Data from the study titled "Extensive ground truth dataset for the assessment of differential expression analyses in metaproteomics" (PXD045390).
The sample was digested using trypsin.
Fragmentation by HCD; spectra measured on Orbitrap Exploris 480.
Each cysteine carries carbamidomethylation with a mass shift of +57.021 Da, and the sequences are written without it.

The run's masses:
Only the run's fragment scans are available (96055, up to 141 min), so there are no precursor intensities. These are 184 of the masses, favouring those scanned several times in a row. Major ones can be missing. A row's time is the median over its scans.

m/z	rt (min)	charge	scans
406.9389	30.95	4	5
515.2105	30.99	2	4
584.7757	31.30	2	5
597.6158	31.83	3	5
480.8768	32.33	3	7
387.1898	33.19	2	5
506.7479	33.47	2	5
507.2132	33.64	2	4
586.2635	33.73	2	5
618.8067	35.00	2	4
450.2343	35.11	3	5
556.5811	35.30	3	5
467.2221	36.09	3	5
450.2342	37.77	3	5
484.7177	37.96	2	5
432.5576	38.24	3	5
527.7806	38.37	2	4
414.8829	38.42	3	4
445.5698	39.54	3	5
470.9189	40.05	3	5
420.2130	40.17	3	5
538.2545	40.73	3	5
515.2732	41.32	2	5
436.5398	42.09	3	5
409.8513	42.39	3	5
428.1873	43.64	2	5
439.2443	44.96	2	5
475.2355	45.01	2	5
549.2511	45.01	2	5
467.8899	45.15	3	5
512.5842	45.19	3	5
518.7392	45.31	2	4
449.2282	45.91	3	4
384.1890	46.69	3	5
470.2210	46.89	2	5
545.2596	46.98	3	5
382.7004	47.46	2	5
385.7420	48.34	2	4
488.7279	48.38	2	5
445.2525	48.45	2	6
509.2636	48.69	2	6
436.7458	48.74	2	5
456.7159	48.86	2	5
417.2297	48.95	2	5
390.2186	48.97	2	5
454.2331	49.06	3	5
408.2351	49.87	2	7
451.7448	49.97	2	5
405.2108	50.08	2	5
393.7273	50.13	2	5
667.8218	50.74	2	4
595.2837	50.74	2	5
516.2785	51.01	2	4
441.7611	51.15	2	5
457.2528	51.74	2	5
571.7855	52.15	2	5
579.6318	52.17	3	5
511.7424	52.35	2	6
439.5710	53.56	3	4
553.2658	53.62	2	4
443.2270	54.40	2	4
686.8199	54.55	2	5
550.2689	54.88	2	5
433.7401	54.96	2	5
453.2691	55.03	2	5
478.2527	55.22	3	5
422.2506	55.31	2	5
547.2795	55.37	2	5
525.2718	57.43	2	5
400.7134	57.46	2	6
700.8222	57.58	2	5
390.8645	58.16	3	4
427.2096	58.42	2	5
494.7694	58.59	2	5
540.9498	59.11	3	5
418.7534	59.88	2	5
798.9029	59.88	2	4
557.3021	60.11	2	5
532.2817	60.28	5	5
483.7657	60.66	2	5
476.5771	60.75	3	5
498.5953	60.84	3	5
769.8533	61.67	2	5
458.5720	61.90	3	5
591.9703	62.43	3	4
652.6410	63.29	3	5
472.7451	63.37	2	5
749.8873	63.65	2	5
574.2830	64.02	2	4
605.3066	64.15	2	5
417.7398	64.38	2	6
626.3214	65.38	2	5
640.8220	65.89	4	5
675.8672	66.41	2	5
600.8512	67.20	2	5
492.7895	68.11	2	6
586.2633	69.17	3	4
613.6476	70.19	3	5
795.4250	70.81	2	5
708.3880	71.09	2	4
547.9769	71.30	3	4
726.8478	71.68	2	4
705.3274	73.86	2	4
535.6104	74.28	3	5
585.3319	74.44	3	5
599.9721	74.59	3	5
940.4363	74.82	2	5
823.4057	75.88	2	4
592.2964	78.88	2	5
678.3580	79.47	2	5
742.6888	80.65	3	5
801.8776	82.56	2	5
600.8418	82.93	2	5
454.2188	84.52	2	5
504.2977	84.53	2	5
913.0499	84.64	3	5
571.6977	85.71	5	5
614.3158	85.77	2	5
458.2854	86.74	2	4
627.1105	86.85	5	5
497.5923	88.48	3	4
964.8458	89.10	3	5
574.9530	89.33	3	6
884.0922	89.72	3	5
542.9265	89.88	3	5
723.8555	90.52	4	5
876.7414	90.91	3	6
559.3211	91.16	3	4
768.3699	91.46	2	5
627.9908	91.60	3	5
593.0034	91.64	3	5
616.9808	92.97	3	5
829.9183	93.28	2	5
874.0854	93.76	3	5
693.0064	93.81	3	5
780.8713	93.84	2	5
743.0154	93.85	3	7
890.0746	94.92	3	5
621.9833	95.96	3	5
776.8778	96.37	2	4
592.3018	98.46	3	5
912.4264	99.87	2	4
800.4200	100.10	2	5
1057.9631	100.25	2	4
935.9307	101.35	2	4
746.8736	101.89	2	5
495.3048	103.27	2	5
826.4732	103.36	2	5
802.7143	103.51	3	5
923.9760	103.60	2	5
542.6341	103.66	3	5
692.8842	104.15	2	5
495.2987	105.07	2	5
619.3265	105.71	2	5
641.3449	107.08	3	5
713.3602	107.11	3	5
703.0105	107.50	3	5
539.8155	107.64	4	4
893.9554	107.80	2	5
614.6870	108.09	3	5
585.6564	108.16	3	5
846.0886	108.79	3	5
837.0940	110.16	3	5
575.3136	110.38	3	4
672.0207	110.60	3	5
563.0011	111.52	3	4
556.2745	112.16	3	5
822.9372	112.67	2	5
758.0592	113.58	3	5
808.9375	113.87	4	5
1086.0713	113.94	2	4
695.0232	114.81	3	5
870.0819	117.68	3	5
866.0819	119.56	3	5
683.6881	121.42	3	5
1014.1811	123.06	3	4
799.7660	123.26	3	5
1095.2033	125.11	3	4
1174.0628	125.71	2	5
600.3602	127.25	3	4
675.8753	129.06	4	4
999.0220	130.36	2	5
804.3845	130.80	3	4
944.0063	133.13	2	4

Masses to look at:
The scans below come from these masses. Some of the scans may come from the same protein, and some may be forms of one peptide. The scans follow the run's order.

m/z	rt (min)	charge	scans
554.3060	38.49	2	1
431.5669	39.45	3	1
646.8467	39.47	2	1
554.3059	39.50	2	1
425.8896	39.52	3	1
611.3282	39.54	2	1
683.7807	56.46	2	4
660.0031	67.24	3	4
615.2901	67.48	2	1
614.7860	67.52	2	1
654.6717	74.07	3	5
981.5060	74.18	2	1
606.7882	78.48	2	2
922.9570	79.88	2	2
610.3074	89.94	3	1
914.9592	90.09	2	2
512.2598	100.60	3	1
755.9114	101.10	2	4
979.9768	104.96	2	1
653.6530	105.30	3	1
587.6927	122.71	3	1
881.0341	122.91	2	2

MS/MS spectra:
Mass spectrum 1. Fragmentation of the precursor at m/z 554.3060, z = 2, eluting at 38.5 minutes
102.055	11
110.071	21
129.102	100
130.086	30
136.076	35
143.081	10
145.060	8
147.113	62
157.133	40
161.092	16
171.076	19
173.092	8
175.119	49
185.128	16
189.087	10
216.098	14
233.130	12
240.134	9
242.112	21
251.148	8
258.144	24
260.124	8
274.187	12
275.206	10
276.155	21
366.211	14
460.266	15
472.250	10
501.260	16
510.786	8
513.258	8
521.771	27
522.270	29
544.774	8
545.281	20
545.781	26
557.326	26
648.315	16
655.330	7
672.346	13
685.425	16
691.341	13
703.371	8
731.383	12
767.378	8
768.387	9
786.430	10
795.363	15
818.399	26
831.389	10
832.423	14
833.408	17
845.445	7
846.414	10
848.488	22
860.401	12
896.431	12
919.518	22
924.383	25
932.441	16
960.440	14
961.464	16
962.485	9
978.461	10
Peptide matches:
1. STAYKPALEK, 0.99
Assigned peaks:
102.055	immonium E
129.102	y1-H2O
130.086	y1-NH3
136.076	immonium Y
147.113	y1
161.092	a2
171.076	b2-H2O
189.087	b2
242.112	b3-H2O
258.144	y2-H2O
260.124	b3
276.155	y2
460.266	y8^2
472.250	b9-H2O^2
510.786	y9^2
557.326	y5
685.425	y6
848.488	y7
919.518	y8

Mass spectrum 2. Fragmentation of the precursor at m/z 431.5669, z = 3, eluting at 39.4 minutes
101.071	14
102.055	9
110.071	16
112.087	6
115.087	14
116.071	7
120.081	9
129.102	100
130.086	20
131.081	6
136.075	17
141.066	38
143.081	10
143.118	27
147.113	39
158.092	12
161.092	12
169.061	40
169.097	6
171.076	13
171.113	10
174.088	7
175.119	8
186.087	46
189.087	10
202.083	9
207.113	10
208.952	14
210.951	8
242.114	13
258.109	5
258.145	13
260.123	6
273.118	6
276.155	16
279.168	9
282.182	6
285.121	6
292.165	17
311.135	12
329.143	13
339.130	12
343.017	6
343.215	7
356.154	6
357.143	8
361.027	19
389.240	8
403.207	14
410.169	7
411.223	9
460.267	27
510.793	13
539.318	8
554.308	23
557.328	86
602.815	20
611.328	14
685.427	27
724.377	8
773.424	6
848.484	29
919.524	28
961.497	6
Against scan 1, this peptide measures about 185.08 Da heavier. Recurring here: scan 1's y1, y2, y5, y6, y7, y8, y8^2 and y9^2.
Peptide matches:
1. ANSTAYKPALEK, 0.99
Assigned peaks:
102.055	immonium E
129.102	y1-H2O
130.086	y1-NH3
136.075	immonium Y
147.113	y1
158.092	a2
161.092	int. ST-CO
169.061	b2-NH3
169.097	int. PA
171.076	int. ST-H2O
174.088	int. NS-CO
186.087	b2
189.087	int. ST
202.083	int. NS
242.114	int. STA-H2O
258.145	y2-H2O
260.123	int. STA
273.118	b3
276.155	y2
279.168	y5^2
282.182	int. PAL
292.165	int. YK
343.215	y6^2
356.154	b4-H2O
357.143	b4-NH3
389.240	y3
411.223	int. PALE
460.267	y8^2
510.793	y9^2
539.318	y5-H2O
554.308	y10^2
557.328	y5
602.815	y11-NH3^2
611.328	y11^2
685.427	y6
848.484	y7
919.524	y8

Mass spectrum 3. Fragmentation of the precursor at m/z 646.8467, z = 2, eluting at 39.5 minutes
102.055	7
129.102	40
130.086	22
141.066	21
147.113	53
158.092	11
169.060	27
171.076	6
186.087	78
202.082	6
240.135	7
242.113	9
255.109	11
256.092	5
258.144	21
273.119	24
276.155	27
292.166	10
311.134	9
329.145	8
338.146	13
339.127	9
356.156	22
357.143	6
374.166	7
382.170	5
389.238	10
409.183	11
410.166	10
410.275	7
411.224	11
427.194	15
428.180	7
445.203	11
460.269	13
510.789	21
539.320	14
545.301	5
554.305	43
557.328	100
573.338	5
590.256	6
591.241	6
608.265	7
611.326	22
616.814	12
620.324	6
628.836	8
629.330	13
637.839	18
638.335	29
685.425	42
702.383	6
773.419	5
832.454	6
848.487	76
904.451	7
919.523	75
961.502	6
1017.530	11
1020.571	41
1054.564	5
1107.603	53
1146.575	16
Same neutral mass as scan 2, in a different charge state and at about the same time. The peaks in common include scan 2's y3, y5, y6, y7, y8, y9^2, y10^2 and y11^2.
Peptide matches:
1. ANSTAYKPALEK, 0.99
Assigned peaks:
102.055	immonium E
129.102	y1-H2O
130.086	y1-NH3
147.113	y1
158.092	a2
169.060	b2-NH3
186.087	b2
202.082	int. NS
255.109	b3-H2O
256.092	b3-NH3
258.144	y2-H2O
273.119	b3
276.155	y2
292.166	int. YK
356.156	b4-H2O
357.143	b4-NH3
374.166	b4
389.238	y3
410.275	int. KPAL
411.224	int. PALE
427.194	b5-H2O
428.180	b5-NH3
445.203	b5
510.789	y9^2
539.320	y5-H2O
545.301	y10-H2O^2
554.305	y10^2
557.328	y5
590.256	b6-H2O
591.241	b6-NH3
608.265	b6
611.326	y11^2
637.839	precursor-H2O^2
638.335	precursor-NH3^2
685.425	y6
848.487	y7
904.451	b9
919.523	y8
1017.530	b10
1020.571	y9
1107.603	y10
1146.575	b11

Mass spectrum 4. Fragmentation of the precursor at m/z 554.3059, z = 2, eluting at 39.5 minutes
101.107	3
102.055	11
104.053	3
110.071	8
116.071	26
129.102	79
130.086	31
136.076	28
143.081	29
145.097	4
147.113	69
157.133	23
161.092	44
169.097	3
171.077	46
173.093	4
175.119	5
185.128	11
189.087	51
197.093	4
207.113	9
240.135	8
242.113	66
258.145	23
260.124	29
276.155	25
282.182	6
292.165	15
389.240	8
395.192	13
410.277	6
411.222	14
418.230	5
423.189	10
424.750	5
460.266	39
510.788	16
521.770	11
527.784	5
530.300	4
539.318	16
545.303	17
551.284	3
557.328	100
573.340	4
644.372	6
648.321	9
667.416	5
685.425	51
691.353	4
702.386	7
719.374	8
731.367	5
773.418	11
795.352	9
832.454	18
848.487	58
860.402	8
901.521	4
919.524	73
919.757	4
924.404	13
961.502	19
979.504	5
The same precursor as scan 1. Recurring here: scan 1's y1, y2, y5, y6, y7, y8, y8^2 and y9^2.
Peptide matches:
1. STAYKPALEK, 0.99
Assigned peaks:
101.107	immonium K
102.055	immonium E
129.102	y1-H2O
130.086	y1-NH3
136.076	immonium Y
145.097	int. TA-CO
147.113	y1
157.133	int. AL-CO
161.092	a2
169.097	int. PA
171.077	b2-H2O
173.093	int. TA
185.128	int. AL
189.087	b2
242.113	b3-H2O
258.145	y2-H2O
260.124	b3
276.155	y2
282.182	int. PAL
292.165	int. YK
389.240	y3
395.192	a4
410.277	int. KPAL
411.222	int. PALE
423.189	b4
424.750	y7^2
460.266	y8^2
510.788	y9^2
539.318	y5-H2O
545.303	precursor-H2O^2
551.284	b5
557.328	y5
667.416	y6-H2O
685.425	y6
719.374	b7
832.454	b8
848.487	y7
901.521	y8-H2O
919.524	y8
961.502	b9

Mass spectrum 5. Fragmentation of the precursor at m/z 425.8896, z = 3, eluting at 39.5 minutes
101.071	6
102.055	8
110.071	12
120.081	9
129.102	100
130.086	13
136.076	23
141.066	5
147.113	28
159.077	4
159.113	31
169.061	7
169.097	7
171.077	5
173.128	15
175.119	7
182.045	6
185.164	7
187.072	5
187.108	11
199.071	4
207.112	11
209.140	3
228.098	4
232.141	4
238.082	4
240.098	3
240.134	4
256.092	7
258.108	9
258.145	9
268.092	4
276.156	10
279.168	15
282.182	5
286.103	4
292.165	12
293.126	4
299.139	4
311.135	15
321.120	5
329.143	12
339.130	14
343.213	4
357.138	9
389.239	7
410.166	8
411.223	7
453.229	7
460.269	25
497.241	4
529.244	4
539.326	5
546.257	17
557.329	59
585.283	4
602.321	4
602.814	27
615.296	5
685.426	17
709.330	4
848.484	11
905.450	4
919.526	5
Relative to scan 3, this peptide measures about 17.03 Da lighter. Shared peaks include that scan's y1, y2, y3, y5, y6, y7 and y8. Moved by the same mass, divided by the ion's charge: scan 3's b2 to 169.061, b3 to 256.092, b4 to 357.138, y11^2 to 602.814.
Peptide matches:
1. AN[-17.0265]STAYKPALEK, 0.75
Assigned peaks:
102.055	immonium E
129.102	y1-H2O
130.086	y1-NH3
136.076	immonium Y
141.066	a2
147.113	y1
169.061	b2
169.097	int. PA
228.098	a3
238.082	b3-H2O
256.092	b3
258.145	y2-H2O
268.092	int. N[-17.0265]ST-H2O
276.156	y2
279.168	y5^2
282.182	int. PAL
286.103	int. N[-17.0265]ST
292.165	int. YK
329.143	a4
339.130	b4-H2O
343.213	y6^2
357.138	b4
389.239	y3
410.166	b5-H2O
411.223	int. PALE
539.326	y5-H2O
557.329	y5
602.814	y11^2
685.426	y6
848.484	y7
919.526	y8

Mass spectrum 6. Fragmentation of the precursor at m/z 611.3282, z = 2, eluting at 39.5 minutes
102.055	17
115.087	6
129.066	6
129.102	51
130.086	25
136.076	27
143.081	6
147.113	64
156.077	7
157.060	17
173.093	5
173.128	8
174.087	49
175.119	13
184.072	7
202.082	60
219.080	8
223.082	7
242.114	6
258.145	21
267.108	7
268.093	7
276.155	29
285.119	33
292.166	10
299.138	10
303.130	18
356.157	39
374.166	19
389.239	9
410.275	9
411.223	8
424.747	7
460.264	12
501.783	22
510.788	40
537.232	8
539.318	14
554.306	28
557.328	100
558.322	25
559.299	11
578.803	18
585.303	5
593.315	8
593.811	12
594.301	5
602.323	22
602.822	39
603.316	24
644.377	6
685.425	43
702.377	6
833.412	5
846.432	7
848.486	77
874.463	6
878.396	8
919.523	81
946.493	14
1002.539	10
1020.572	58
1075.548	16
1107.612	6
Compared with scan 3, the neutral mass is about 71.04 Da lighter. Shared peaks include that scan's y5, y6, y7, y8, y9, y9^2, y10 and y10^2. Shifted by that mass: that scan's b3 to 202.082 (b2 here), b4 to 303.130 (b3 here), b5 to 374.166 (b4 here), b6 to 537.232 (b5 here), b9 to 833.412 (b8 here).
Peptide matches:
1. NSTAYKPALEK, 0.99
Assigned peaks:
102.055	immonium E
129.102	y1-H2O
130.086	y1-NH3
136.076	immonium Y
147.113	y1
173.093	int. TA
174.087	a2
184.072	b2-H2O
202.082	b2
258.145	y2-H2O
276.155	y2
285.119	b3-H2O
292.166	int. YK
303.130	b3
356.157	b4-H2O
374.166	b4
389.239	y3
410.275	int. KPAL
411.223	int. PALE
424.747	y7^2
460.264	y8^2
501.783	y9-H2O^2
510.788	y9^2
537.232	b5
539.318	y5-H2O
554.306	y10^2
557.328	y5
602.323	precursor-H2O^2
685.425	y6
833.412	b8
848.486	y7
919.523	y8
946.493	b9
1020.572	y9
1075.548	b10
1107.612	y10

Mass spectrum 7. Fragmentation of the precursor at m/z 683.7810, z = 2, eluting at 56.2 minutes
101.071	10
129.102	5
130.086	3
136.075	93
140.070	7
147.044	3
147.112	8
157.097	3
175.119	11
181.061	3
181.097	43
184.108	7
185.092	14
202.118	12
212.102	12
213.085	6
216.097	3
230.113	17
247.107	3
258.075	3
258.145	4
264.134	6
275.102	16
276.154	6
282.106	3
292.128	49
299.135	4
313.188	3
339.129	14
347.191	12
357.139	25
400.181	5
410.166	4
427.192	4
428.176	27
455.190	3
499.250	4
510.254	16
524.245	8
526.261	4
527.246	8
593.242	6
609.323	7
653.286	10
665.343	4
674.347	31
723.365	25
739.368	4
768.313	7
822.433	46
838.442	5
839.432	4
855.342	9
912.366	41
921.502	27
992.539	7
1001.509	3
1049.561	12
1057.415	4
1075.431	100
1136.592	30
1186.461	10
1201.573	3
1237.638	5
Peptide matches:
1. YQYGSDESFDR, 0.99
Assigned peaks:
101.071	immonium Q
136.075	immonium Y
175.119	y1
264.134	a2
275.102	b2-NH3
292.128	b2
427.192	a3
428.176	y7^2
455.190	b3
524.245	y4
593.242	y10-H2O^2
653.286	y5
768.313	y6
855.342	y7
912.366	y8
1057.415	y9-H2O
1075.431	y9
1186.461	y10-NH3
Likely also present: QTSGAVVNVYAEK, charge 2, m/z 683.35; its peaks: y1 147.112, b2 230.113, y2 276.154, y3 347.191, y4 510.254, y5 609.323, y6 723.365, y7 822.433, y8 921.502, y9 992.539, y10 1049.561, y11 1136.592, y12 1237.638

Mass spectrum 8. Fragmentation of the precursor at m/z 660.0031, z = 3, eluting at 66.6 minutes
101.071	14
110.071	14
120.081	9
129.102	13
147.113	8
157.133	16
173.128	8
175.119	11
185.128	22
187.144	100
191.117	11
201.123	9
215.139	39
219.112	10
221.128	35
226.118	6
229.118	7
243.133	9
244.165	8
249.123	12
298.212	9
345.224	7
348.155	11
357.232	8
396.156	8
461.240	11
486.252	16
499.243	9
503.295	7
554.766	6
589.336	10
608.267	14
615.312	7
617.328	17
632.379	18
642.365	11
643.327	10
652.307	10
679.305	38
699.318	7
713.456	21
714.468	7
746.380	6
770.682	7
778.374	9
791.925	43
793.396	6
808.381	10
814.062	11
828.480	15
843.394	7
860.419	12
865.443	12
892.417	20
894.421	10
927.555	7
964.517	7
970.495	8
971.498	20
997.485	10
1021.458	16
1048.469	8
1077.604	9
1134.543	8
Peptide matches:
1. TFM[+15.9949]PQSQNTVDPVKLEK, 0.90
Assigned peaks:
101.071	immonium Q
120.081	immonium F
129.102	y1-H2O
147.113	y1
221.128	a2
249.123	b2
357.232	y6^2
396.156	b3
713.456	y6
791.925	y14^2
828.480	y7
865.443	y15^2
927.555	y8
Likely also present: ALLENVAGEM[+15.9949]GAK, charge 2, m/z 659.84; its peaks: b2 185.128, b3 298.212, y6 608.267, y7 679.305, y8 778.374, y9 892.417, y10 1021.458, y11 1134.543

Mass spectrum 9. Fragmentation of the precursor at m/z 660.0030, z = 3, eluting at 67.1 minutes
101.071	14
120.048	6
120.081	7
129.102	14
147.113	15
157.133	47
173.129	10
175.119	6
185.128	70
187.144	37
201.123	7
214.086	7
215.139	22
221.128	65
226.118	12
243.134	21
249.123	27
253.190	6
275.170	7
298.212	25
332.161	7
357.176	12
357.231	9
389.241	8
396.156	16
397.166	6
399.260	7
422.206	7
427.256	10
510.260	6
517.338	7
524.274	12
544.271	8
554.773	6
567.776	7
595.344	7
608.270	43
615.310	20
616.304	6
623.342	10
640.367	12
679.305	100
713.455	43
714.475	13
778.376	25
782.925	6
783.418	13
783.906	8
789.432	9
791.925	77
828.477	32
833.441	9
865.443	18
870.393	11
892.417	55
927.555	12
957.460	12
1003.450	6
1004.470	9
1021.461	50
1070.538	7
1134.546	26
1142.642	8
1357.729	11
Same precursor as scan 8 and at about the same time. The peaks in common include scan 8's b3, y1, y6, y6^2, y7, y8, y14^2 and y15^2.
Peptide matches:
1. TFM[+15.9949]PQSQNTVDPVKLEK, 0.99
Assigned peaks:
101.071	immonium Q
120.081	immonium F
129.102	y1-H2O
147.113	y1
221.128	a2
249.123	b2
332.161	b3-CH4SO
357.231	y6^2
389.241	y3
396.156	b3
517.338	y4
713.455	y6
782.925	y14-H2O^2
783.418	y14-NH3^2
791.925	y14^2
828.477	y7
833.441	y15-CH4SO^2
865.443	y15^2
927.555	y8
1142.642	y10
1357.729	y12
Likely also present: ALLENVAGEM[+15.9949]GAK, charge 2, m/z 659.84; its peaks: b2 185.128, y3 275.170, b3 298.212, y4 422.206, b4 427.256, y6 608.270, b6 640.367, y7 679.305, y8 778.376, y9 892.417, y10 1021.461, y11 1134.546

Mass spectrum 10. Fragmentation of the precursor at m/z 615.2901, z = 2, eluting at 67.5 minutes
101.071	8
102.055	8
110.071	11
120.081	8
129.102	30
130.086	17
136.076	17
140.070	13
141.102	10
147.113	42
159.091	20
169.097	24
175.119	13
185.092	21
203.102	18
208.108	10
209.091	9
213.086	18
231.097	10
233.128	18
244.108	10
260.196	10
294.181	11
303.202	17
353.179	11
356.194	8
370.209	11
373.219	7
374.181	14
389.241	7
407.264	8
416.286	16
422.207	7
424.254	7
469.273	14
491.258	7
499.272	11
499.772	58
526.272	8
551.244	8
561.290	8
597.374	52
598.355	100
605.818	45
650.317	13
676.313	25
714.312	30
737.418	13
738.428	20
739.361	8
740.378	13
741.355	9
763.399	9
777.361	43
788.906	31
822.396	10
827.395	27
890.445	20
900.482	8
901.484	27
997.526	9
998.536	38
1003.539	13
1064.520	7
Peptide matches:
1. ASGWLYEGM[+15.9949]AK picked at isotope +1, 0.85
Assigned peaks:
102.055	immonium E
129.102	y1-H2O
130.086	y1-NH3
136.076	immonium Y
147.113	y1
159.091	immonium W
422.207	y4
551.244	y5
650.317	y6-CH4SO
714.312	y6
763.399	y7-CH4SO
827.395	y7

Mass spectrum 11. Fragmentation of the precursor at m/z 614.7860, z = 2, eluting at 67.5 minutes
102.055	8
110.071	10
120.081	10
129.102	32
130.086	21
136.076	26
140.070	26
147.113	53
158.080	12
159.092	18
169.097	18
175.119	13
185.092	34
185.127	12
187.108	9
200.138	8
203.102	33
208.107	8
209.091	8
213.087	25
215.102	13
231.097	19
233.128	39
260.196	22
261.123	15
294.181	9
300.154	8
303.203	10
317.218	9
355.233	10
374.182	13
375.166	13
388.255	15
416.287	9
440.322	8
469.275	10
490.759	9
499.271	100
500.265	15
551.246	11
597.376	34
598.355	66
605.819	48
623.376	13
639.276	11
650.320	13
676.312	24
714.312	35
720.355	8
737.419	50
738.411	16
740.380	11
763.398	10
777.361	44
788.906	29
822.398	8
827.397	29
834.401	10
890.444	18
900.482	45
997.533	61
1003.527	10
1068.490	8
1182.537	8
Peptide matches:
1. ASGWLYEGM[+15.9949]AK, 0.90
Assigned peaks:
102.055	immonium E
129.102	y1-H2O
130.086	y1-NH3
136.076	immonium Y
147.113	y1
159.092	immonium W
200.138	y2-H2O
551.246	y5
714.312	y6
763.398	y7-CH4SO
827.397	y7
Likely also present: ETPYNTYVIK, charge 2, m/z 614.32; its peaks: b2 231.097, y2 260.196, y5 623.376, y6 737.419, y7 900.482, y8 997.533

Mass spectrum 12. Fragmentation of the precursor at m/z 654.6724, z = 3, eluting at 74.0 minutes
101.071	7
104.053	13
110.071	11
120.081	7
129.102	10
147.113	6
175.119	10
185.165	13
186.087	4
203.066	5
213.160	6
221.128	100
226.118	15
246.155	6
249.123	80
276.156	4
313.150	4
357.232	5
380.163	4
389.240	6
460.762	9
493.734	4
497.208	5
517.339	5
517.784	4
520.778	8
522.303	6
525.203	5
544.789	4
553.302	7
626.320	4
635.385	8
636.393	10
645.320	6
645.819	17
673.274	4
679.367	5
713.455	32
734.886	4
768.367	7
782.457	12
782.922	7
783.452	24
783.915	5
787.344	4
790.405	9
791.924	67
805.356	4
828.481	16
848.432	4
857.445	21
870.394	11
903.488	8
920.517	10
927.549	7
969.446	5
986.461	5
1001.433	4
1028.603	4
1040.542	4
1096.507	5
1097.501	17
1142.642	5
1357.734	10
Compared with scan 9, this peptide measures about 15.99 Da lighter. The peaks in common include that scan's y4, y6, y6^2, y7, y8, y10, y12 and y14^2. Moved by the same mass, divided by the ion's charge: that scan's b3 to 380.163, y15^2 to 857.445.
Peptide matches:
1. TFMPQSQNTVDPVKLEK, 0.99
Assigned peaks:
101.071	immonium Q
104.053	immonium M
120.081	immonium F
129.102	y1-H2O
147.113	y1
221.128	a2
226.118	int. PQ
249.123	b2
276.156	y2
313.150	int. PQS
357.232	y6^2
380.163	b3
389.240	y3
517.339	y4
679.367	y12^2
713.455	y6
734.886	y13-NH3^2
782.922	y14-H2O^2
791.924	y14^2
828.481	y7
848.432	y15-H2O^2
857.445	y15^2
927.549	y8
1028.603	y9
1142.642	y10
1357.734	y12

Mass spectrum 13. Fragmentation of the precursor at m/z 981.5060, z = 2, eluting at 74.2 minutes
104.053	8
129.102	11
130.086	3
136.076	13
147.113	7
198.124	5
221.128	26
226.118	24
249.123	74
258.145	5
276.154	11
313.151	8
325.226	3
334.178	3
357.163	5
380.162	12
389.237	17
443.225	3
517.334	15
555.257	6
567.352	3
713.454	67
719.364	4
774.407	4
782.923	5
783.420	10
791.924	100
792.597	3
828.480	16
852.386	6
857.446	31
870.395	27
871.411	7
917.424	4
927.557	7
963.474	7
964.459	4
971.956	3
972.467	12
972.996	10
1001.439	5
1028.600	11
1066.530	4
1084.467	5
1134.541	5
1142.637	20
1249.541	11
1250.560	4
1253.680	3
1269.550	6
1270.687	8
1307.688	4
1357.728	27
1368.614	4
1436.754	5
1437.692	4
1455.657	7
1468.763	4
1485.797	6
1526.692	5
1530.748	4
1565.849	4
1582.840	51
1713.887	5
The same neutral mass as scan 12, in a different charge state and at about the same time. Shared peaks include scan 12's y6, y7, y8, y9, y10, y12, y14^2 and y15^2.
Peptide matches:
1. TFMPQSQNTVDPVKLEK, 0.99
Assigned peaks:
104.053	immonium M
129.102	y1-H2O
130.086	y1-NH3
147.113	y1
198.124	int. PQ-CO
221.128	a2
226.118	int. PQ
249.123	b2
258.145	y2-H2O
276.154	y2
313.151	int. PQS
380.162	b3
389.237	y3
443.225	int. QNTV
517.334	y4
567.352	int. PVKLE
713.454	y6
782.923	y14-H2O^2
783.420	y14-NH3^2
791.924	y14^2
828.480	y7
857.446	y15^2
927.557	y8
972.996	precursor-NH3^2
1028.600	y9
1134.541	b10
1142.637	y10
1249.541	b11
1253.680	y11-NH3
1270.687	y11
1357.728	y12
1468.763	y13-NH3
1485.797	y13
1582.840	y14
1713.887	y15

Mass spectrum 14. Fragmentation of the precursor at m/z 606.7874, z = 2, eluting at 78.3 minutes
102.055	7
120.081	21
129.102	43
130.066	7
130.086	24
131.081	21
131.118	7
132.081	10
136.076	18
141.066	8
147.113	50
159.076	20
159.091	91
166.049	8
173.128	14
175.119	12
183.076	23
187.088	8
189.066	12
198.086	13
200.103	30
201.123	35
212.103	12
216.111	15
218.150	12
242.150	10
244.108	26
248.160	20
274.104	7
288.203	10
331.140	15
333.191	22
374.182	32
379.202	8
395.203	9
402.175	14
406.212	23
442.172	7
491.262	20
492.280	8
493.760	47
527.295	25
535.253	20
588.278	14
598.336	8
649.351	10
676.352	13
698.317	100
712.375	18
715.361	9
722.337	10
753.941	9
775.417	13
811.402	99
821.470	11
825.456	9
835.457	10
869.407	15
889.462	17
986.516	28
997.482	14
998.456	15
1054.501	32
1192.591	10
Relative to scan 11, the neutral mass is about 16.00 Da lighter. Recurring here: scan 11's y1. Moved by the same mass: scan 11's y5 to 535.253, y6 to 698.317, y7 to 811.402.
Peptide matches:
1. ASGWLYEGMAK, 0.99
Assigned peaks:
102.055	immonium E
129.102	y1-H2O
130.086	y1-NH3
131.081	a2
136.076	immonium Y
141.066	b2-H2O
147.113	y1
159.076	b2
159.091	immonium W
198.086	b3-H2O
201.123	y2-NH3
216.111	int. GW-CO
218.150	y2
244.108	int. GW
331.140	int. SGW
374.182	a4
402.175	b4
406.212	y4
535.253	y5
698.317	y6
811.402	y7
997.482	y8
1054.501	y9

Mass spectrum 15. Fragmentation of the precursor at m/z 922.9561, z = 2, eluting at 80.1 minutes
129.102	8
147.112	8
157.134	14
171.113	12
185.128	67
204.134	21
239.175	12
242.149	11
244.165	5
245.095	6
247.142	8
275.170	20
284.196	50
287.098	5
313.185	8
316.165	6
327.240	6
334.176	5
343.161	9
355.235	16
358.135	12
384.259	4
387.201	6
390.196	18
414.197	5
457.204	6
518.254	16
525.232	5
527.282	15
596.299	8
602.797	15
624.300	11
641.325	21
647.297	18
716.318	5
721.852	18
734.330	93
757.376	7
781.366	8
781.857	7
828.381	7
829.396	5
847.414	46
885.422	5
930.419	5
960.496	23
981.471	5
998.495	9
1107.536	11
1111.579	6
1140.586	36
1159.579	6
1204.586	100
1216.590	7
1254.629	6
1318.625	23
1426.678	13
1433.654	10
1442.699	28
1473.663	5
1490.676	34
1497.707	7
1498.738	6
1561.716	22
Peptide matches:
1. LAVAGDNPM[+15.9949]LLSEQDAGK, 0.99
Assigned peaks:
129.102	y1-H2O
147.112	y1
157.134	a2
171.113	int. AV
185.128	b2
204.134	y2
242.149	int. AVA
245.095	int. PM[+15.9949]
275.170	y3
284.196	b3
287.098	int. GDN
327.240	a4
343.161	int. VAGD
355.235	b4
358.135	int. AGDN
390.196	y4
518.254	y5
527.282	b6
602.797	y11^2
624.300	b7-NH3
641.325	b7
647.297	y6
716.318	y7-H2O
734.330	y7
781.366	y15^2
829.396	y8-H2O
847.414	y8
960.496	y9
981.471	b10-NH3
998.495	b10
1107.536	y10
1111.579	b11
1140.586	y11-CH4SO
1204.586	y11
1254.629	y12-CH4SO
1318.625	y12
1426.678	y14-CH4SO
1433.654	y13
1490.676	y14
1497.707	y15-CH4SO
1561.716	y15

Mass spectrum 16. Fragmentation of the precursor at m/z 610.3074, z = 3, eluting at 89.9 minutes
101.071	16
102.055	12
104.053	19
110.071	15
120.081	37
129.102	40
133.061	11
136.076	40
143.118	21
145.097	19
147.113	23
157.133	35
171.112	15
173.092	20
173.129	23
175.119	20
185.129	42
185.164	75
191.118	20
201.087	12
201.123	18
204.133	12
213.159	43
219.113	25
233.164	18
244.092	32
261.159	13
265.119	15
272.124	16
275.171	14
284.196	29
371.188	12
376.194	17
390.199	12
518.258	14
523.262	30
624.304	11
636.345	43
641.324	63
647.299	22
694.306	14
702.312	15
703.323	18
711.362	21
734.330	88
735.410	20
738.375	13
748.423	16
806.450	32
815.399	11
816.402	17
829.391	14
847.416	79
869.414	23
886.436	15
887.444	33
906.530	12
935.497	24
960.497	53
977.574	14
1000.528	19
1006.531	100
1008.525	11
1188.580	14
Relative to scan 15, this peptide measures about 16.00 Da lighter. Shared peaks include that scan's y2, y3, y4, y5, y6, y7, y8 and y9. Shifted by that mass: that scan's y11 to 1188.580.
Peptide matches:
1. LAVAGDNPMLLSEQDAGK, 0.99
Assigned peaks:
101.071	immonium Q
102.055	immonium E
104.053	immonium M
129.102	y1-H2O
147.113	y1
157.133	a2
185.129	b2
204.133	y2
244.092	int. AGD
275.171	y3
284.196	b3
390.199	y4
518.258	y5
624.304	b7-NH3
641.324	b7
647.299	y6
734.330	y7
738.375	b8
847.416	y8
869.414	b9
960.497	y9
1188.580	y11

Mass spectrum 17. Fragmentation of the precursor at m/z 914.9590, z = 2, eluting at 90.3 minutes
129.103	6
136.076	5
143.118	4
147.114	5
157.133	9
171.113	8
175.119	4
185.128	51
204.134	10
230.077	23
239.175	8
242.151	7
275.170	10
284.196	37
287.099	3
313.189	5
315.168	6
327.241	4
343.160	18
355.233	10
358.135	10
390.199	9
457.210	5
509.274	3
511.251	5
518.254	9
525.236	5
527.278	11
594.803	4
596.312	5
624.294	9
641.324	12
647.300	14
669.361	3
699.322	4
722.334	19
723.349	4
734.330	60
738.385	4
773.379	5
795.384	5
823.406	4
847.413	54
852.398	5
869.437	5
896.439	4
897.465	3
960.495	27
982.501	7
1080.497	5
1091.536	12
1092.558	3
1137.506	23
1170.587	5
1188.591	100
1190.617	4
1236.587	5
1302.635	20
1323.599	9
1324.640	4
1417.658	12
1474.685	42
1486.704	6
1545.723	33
The same neutral mass as scan 16, in a different charge state and at about the same time. Shared peaks include that scan's y3, y4, y5, y6, y7, y8, y9 and y11.
Peptide matches:
1. LAVAGDNPMLLSEQDAGK, 0.99
Assigned peaks:
129.103	y1-H2O
143.118	int. AV-CO
147.114	y1
157.133	a2
171.113	int. AV
185.128	b2
204.134	y2
230.077	int. DN
242.151	int. AVA
275.170	y3
284.196	b3
287.099	int. GDN
327.241	a4
343.160	int. VAGD
355.233	b4
358.135	int. AGDN
390.199	y4
509.274	b6-H2O
518.254	y5
527.278	b6
594.803	y11^2
624.294	b7-NH3
641.324	b7
647.300	y6
734.330	y7
738.385	b8
847.413	y8
852.398	b9-NH3
960.495	y9
982.501	b10
1091.536	y10
1170.587	y11-H2O
1188.591	y11
1302.635	y12
1417.658	y13
1474.685	y14
1545.723	y15

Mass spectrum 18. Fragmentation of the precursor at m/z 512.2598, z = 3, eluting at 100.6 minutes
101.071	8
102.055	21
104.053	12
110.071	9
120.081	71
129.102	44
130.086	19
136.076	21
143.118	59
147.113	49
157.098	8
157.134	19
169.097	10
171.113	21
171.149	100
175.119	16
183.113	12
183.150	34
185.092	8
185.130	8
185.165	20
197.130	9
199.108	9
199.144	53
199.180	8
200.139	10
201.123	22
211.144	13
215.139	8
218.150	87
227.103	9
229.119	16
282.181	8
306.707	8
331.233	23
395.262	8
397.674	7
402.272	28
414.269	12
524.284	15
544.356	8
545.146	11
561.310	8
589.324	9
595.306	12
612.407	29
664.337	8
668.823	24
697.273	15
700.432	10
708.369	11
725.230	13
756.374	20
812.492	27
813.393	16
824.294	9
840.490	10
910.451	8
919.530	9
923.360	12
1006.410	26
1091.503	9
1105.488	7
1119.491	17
Peptide matches:
1. VVFPDDPEPIAIAK, carrying an aluminium ion in place of three protons (+23.958 Da) at an undetermined site, 0.90
Assigned peaks:
102.055	immonium E
120.081	immonium F
129.102	y1-H2O
130.086	y1-NH3
147.113	y1
157.134	int. IA-CO
171.149	a2
183.150	int. PI-CO
185.130	int. IA
199.108	int. PE-CO
199.144	b2
200.139	y2-H2O
201.123	y2-NH3
211.144	int. PI
218.150	y2
227.103	int. PE
282.181	int. PIA
306.707	y6^2
331.233	y3
395.262	int. PIAI
402.272	y4
612.407	y6
668.823	y12^2
697.273	b6
923.360	b8

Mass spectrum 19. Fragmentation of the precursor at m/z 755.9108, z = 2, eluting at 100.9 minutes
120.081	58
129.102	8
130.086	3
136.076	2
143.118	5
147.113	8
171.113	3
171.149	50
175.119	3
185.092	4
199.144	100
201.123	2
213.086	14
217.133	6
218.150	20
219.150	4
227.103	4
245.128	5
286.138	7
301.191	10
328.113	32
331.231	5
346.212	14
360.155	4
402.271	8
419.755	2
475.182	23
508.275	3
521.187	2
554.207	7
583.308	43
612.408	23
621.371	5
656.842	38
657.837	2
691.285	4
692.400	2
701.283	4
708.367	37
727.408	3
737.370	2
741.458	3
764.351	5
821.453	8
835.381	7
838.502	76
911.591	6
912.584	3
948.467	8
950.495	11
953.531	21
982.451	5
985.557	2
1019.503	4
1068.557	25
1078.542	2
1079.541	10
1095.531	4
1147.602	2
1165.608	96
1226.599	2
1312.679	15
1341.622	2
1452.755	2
Against scan 18, the neutral mass is about 23.95 Da lighter. Recurring here: that scan's b2, y1, y2, y3, y4 and y6. Moved by the same mass, divided by the ion's charge: that scan's y12^2 to 656.842.
Peptide matches:
1. VVFPDDPEPIAIAK, 0.99
Assigned peaks:
120.081	immonium F
129.102	y1-H2O
130.086	y1-NH3
147.113	y1
171.149	a2
185.092	int. PD-CO
199.144	b2
201.123	y2-NH3
213.086	int. PD
217.133	int. FP-CO
218.150	y2
227.103	int. PE
245.128	int. FP
328.113	int. PDD
331.231	y3
346.212	b3
360.155	int. FPD
402.271	y4
419.755	y8^2
475.182	int. FPDD
508.275	int. PEPIA
554.207	int. PDDPE
583.308	y11^2
612.408	y6
656.842	y12^2
838.502	y8
953.531	y9
1068.557	y10
1147.602	y11-H2O
1165.608	y11
1312.679	y12
Likely also present: GLDFEEIPTTYAR, charge 2, m/z 756.37; its peaks: b2 171.113, y1 175.119, b3 286.138, y6 708.367, y7 821.453, y8 950.495, y9 1079.541, y10 1226.599, y11 1341.622

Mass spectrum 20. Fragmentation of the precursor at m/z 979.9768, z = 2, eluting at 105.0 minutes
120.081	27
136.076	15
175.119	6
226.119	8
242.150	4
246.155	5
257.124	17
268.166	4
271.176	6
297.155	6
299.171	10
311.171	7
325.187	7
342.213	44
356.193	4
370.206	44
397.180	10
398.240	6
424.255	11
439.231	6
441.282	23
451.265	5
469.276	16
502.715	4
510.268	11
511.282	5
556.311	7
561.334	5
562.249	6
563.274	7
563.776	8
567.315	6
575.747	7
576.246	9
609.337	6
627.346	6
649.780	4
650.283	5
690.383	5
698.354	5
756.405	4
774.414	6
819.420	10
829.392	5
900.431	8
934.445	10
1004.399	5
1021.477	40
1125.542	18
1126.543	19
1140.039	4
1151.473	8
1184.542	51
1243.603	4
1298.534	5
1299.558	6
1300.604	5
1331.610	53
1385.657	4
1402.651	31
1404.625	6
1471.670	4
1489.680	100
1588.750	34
Peptide matches:
1. AGAGLVSAFYSDEETTLAR picked at isotope +1, 0.99
Assigned peaks:
120.081	immonium F
136.076	immonium Y
175.119	y1
242.150	int. AGL
246.155	y2
257.124	b4
299.171	int. GAGL
342.213	y3-NH3
370.206	b5
441.282	a6
451.265	b6-H2O
469.276	b6
556.311	b7
561.334	y5
609.337	b8-H2O
627.346	b8
690.383	y6
756.405	b9-H2O
774.414	b9
819.420	y7
934.445	y8
1021.477	y9
1184.542	y10
1331.610	y11
1402.651	y12
1471.670	y13-H2O
1489.680	y13
1588.750	y14

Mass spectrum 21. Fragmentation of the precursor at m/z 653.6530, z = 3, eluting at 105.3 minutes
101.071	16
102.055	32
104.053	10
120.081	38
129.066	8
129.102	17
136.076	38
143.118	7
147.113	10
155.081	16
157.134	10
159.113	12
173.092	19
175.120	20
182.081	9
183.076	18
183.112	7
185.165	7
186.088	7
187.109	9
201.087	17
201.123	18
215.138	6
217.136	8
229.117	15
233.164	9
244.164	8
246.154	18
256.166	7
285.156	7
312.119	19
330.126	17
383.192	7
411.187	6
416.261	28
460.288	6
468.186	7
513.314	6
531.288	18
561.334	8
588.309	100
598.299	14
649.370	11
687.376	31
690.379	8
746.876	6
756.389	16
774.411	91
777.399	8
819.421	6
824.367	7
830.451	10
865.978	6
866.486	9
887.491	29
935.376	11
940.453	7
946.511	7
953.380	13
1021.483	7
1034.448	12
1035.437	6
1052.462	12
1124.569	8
Peptide matches:
1. AGAGLVSAFYSDEETTLAR picked at isotope +1, 0.99
Assigned peaks:
101.071	a2
102.055	immonium E
120.081	immonium F
129.066	b2
136.076	immonium Y
175.120	y1
186.088	int. GAG
246.154	y2
460.288	y4
561.334	y5
690.379	y6
756.389	b9-H2O
774.411	b9
819.421	y7
1021.483	y9

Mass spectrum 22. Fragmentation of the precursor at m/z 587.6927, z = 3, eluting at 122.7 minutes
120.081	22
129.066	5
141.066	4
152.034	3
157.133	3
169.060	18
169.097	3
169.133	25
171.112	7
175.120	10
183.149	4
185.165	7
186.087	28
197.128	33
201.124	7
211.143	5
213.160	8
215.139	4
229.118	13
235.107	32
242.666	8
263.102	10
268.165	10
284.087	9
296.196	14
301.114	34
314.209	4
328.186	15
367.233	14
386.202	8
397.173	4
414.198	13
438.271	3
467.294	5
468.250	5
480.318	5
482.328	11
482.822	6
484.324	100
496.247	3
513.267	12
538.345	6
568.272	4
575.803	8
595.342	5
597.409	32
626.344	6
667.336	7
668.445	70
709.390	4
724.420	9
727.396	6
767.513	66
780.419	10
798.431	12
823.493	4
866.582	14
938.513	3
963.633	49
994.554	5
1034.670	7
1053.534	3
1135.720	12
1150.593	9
Peptide matches:
1. GQDLVITAPVVALPLVR, 0.99
Assigned peaks:
169.060	b2-NH3
169.097	int. AP
169.133	int. PV-CO
171.112	int. VA
175.120	y1
183.149	int. LP-CO
185.165	int. LV-CO
186.087	b2
197.128	int. PV
201.124	int. DL-CO
211.143	int. LP
213.160	int. LV
215.139	int. IT
229.118	int. DL
242.666	y4^2
268.165	int. APV
284.087	b3-NH3
296.196	int. PVV
301.114	b3
314.209	int. VIT
328.186	int. DLV
367.233	int. APVV
386.202	a4
397.173	b4-NH3
414.198	b4
467.294	y4-NH3
480.318	int. PVVAL
484.324	y4
513.267	b5
597.409	y5
626.344	b6
668.445	y6
709.390	b7-H2O
727.396	b7
767.513	y7
780.419	b8-H2O
798.431	b8
866.582	y8
963.633	y9
994.554	b10
1034.670	y10
1135.720	y11
Likely also present: DFFTTPDDVWHILR, charge 3, m/z 587.96; its peaks: b2 263.102, y4 538.345, y5 724.420, y6 823.493, y7 938.513, y9 1150.593

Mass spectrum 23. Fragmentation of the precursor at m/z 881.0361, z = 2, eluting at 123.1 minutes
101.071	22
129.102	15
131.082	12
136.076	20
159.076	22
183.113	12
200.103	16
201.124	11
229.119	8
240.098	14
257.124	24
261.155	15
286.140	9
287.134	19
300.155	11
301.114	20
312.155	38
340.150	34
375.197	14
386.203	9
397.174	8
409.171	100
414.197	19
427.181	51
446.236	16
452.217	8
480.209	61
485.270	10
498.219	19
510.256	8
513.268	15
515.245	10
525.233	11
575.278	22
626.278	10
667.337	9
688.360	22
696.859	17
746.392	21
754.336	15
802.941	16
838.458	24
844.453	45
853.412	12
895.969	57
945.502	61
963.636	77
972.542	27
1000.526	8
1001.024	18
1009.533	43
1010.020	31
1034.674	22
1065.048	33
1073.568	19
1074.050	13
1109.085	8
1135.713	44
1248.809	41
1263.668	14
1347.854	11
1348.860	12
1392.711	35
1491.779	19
Same neutral mass as scan 22, at another charge and at about the same time. The peaks in common include scan 22's b3, b4, b5, y9, y10 and y11.
Peptide matches:
1. GQDLVITAPVVALPLVR, 0.90
Assigned peaks:
101.071	immonium Q
301.114	b3
386.203	a4
397.174	b4-NH3
414.197	b4
485.270	a5
513.268	b5
963.636	y9
1034.674	y10
1135.713	y11
1248.809	y12
1347.854	y13
1348.860	y13 isotope

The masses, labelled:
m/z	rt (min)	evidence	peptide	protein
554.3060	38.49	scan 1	STAYKPALEK	Aminopeptidase (Q1MMM6)
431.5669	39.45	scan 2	ANSTAYKPALEK	Aminopeptidase (Q1MMM6)
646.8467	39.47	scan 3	ANSTAYKPALEK	Aminopeptidase (Q1MMM6)
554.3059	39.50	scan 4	STAYKPALEK	Aminopeptidase (Q1MMM6)
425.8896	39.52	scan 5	AN[-17.0265]STAYKPALEK (uncertain)	Aminopeptidase (Q1MMM6), if the peptide is right
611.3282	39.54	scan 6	NSTAYKPALEK	Aminopeptidase (Q1MMM6)
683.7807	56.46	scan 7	YQYGSDESFDR	Aminopeptidase (Q1MMM6)
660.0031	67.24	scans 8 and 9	TFM[+15.9949]PQSQNTVDPVKLEK	Aminopeptidase (Q1MMM6)
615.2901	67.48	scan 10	ASGWLYEGM[+15.9949]AK picked at isotope +1	Aminopeptidase (Q1MMM6)
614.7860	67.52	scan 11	ASGWLYEGM[+15.9949]AK	Aminopeptidase (Q1MMM6)
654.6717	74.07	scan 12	TFMPQSQNTVDPVKLEK	Aminopeptidase (Q1MMM6)
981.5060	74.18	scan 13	TFMPQSQNTVDPVKLEK	Aminopeptidase (Q1MMM6)
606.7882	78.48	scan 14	ASGWLYEGMAK	Aminopeptidase (Q1MMM6)
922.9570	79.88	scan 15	LAVAGDNPM[+15.9949]LLSEQDAGK	Aminopeptidase (Q1MMM6)
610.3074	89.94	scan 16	LAVAGDNPMLLSEQDAGK	Aminopeptidase (Q1MMM6)
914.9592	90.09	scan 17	LAVAGDNPMLLSEQDAGK	Aminopeptidase (Q1MMM6)
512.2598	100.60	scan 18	VVFPDDPEPIAIAK with an aluminium ion in place of three protons (+23.958 Da); the site is not settled	Aminopeptidase (Q1MMM6)
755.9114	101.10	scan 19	VVFPDDPEPIAIAK	Aminopeptidase (Q1MMM6)
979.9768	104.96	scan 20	AGAGLVSAFYSDEETTLAR picked at isotope +1	Aminopeptidase (Q1MMM6)
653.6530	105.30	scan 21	AGAGLVSAFYSDEETTLAR picked at isotope +1	Aminopeptidase (Q1MMM6)
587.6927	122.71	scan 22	GQDLVITAPVVALPLVR	Aminopeptidase (Q1MMM6)
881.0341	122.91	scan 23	GQDLVITAPVVALPLVR	Aminopeptidase (Q1MMM6)

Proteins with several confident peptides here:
- Scans 1, 2, 3, 4, 6, 7, 8, 9, 10, 11, 12, 13, 14, 15, 16, 17, 18, 19, 20, 21, 22 and 23: 10 peptides of Aminopeptidase (RL0286, Q1MMM6, Rhizobium johnstonii). These scans cover residues 2-18, 33-49, 58-98, 107-124, 131-142 and 163-176 of its 417 residues. Scan 5 may belong here too.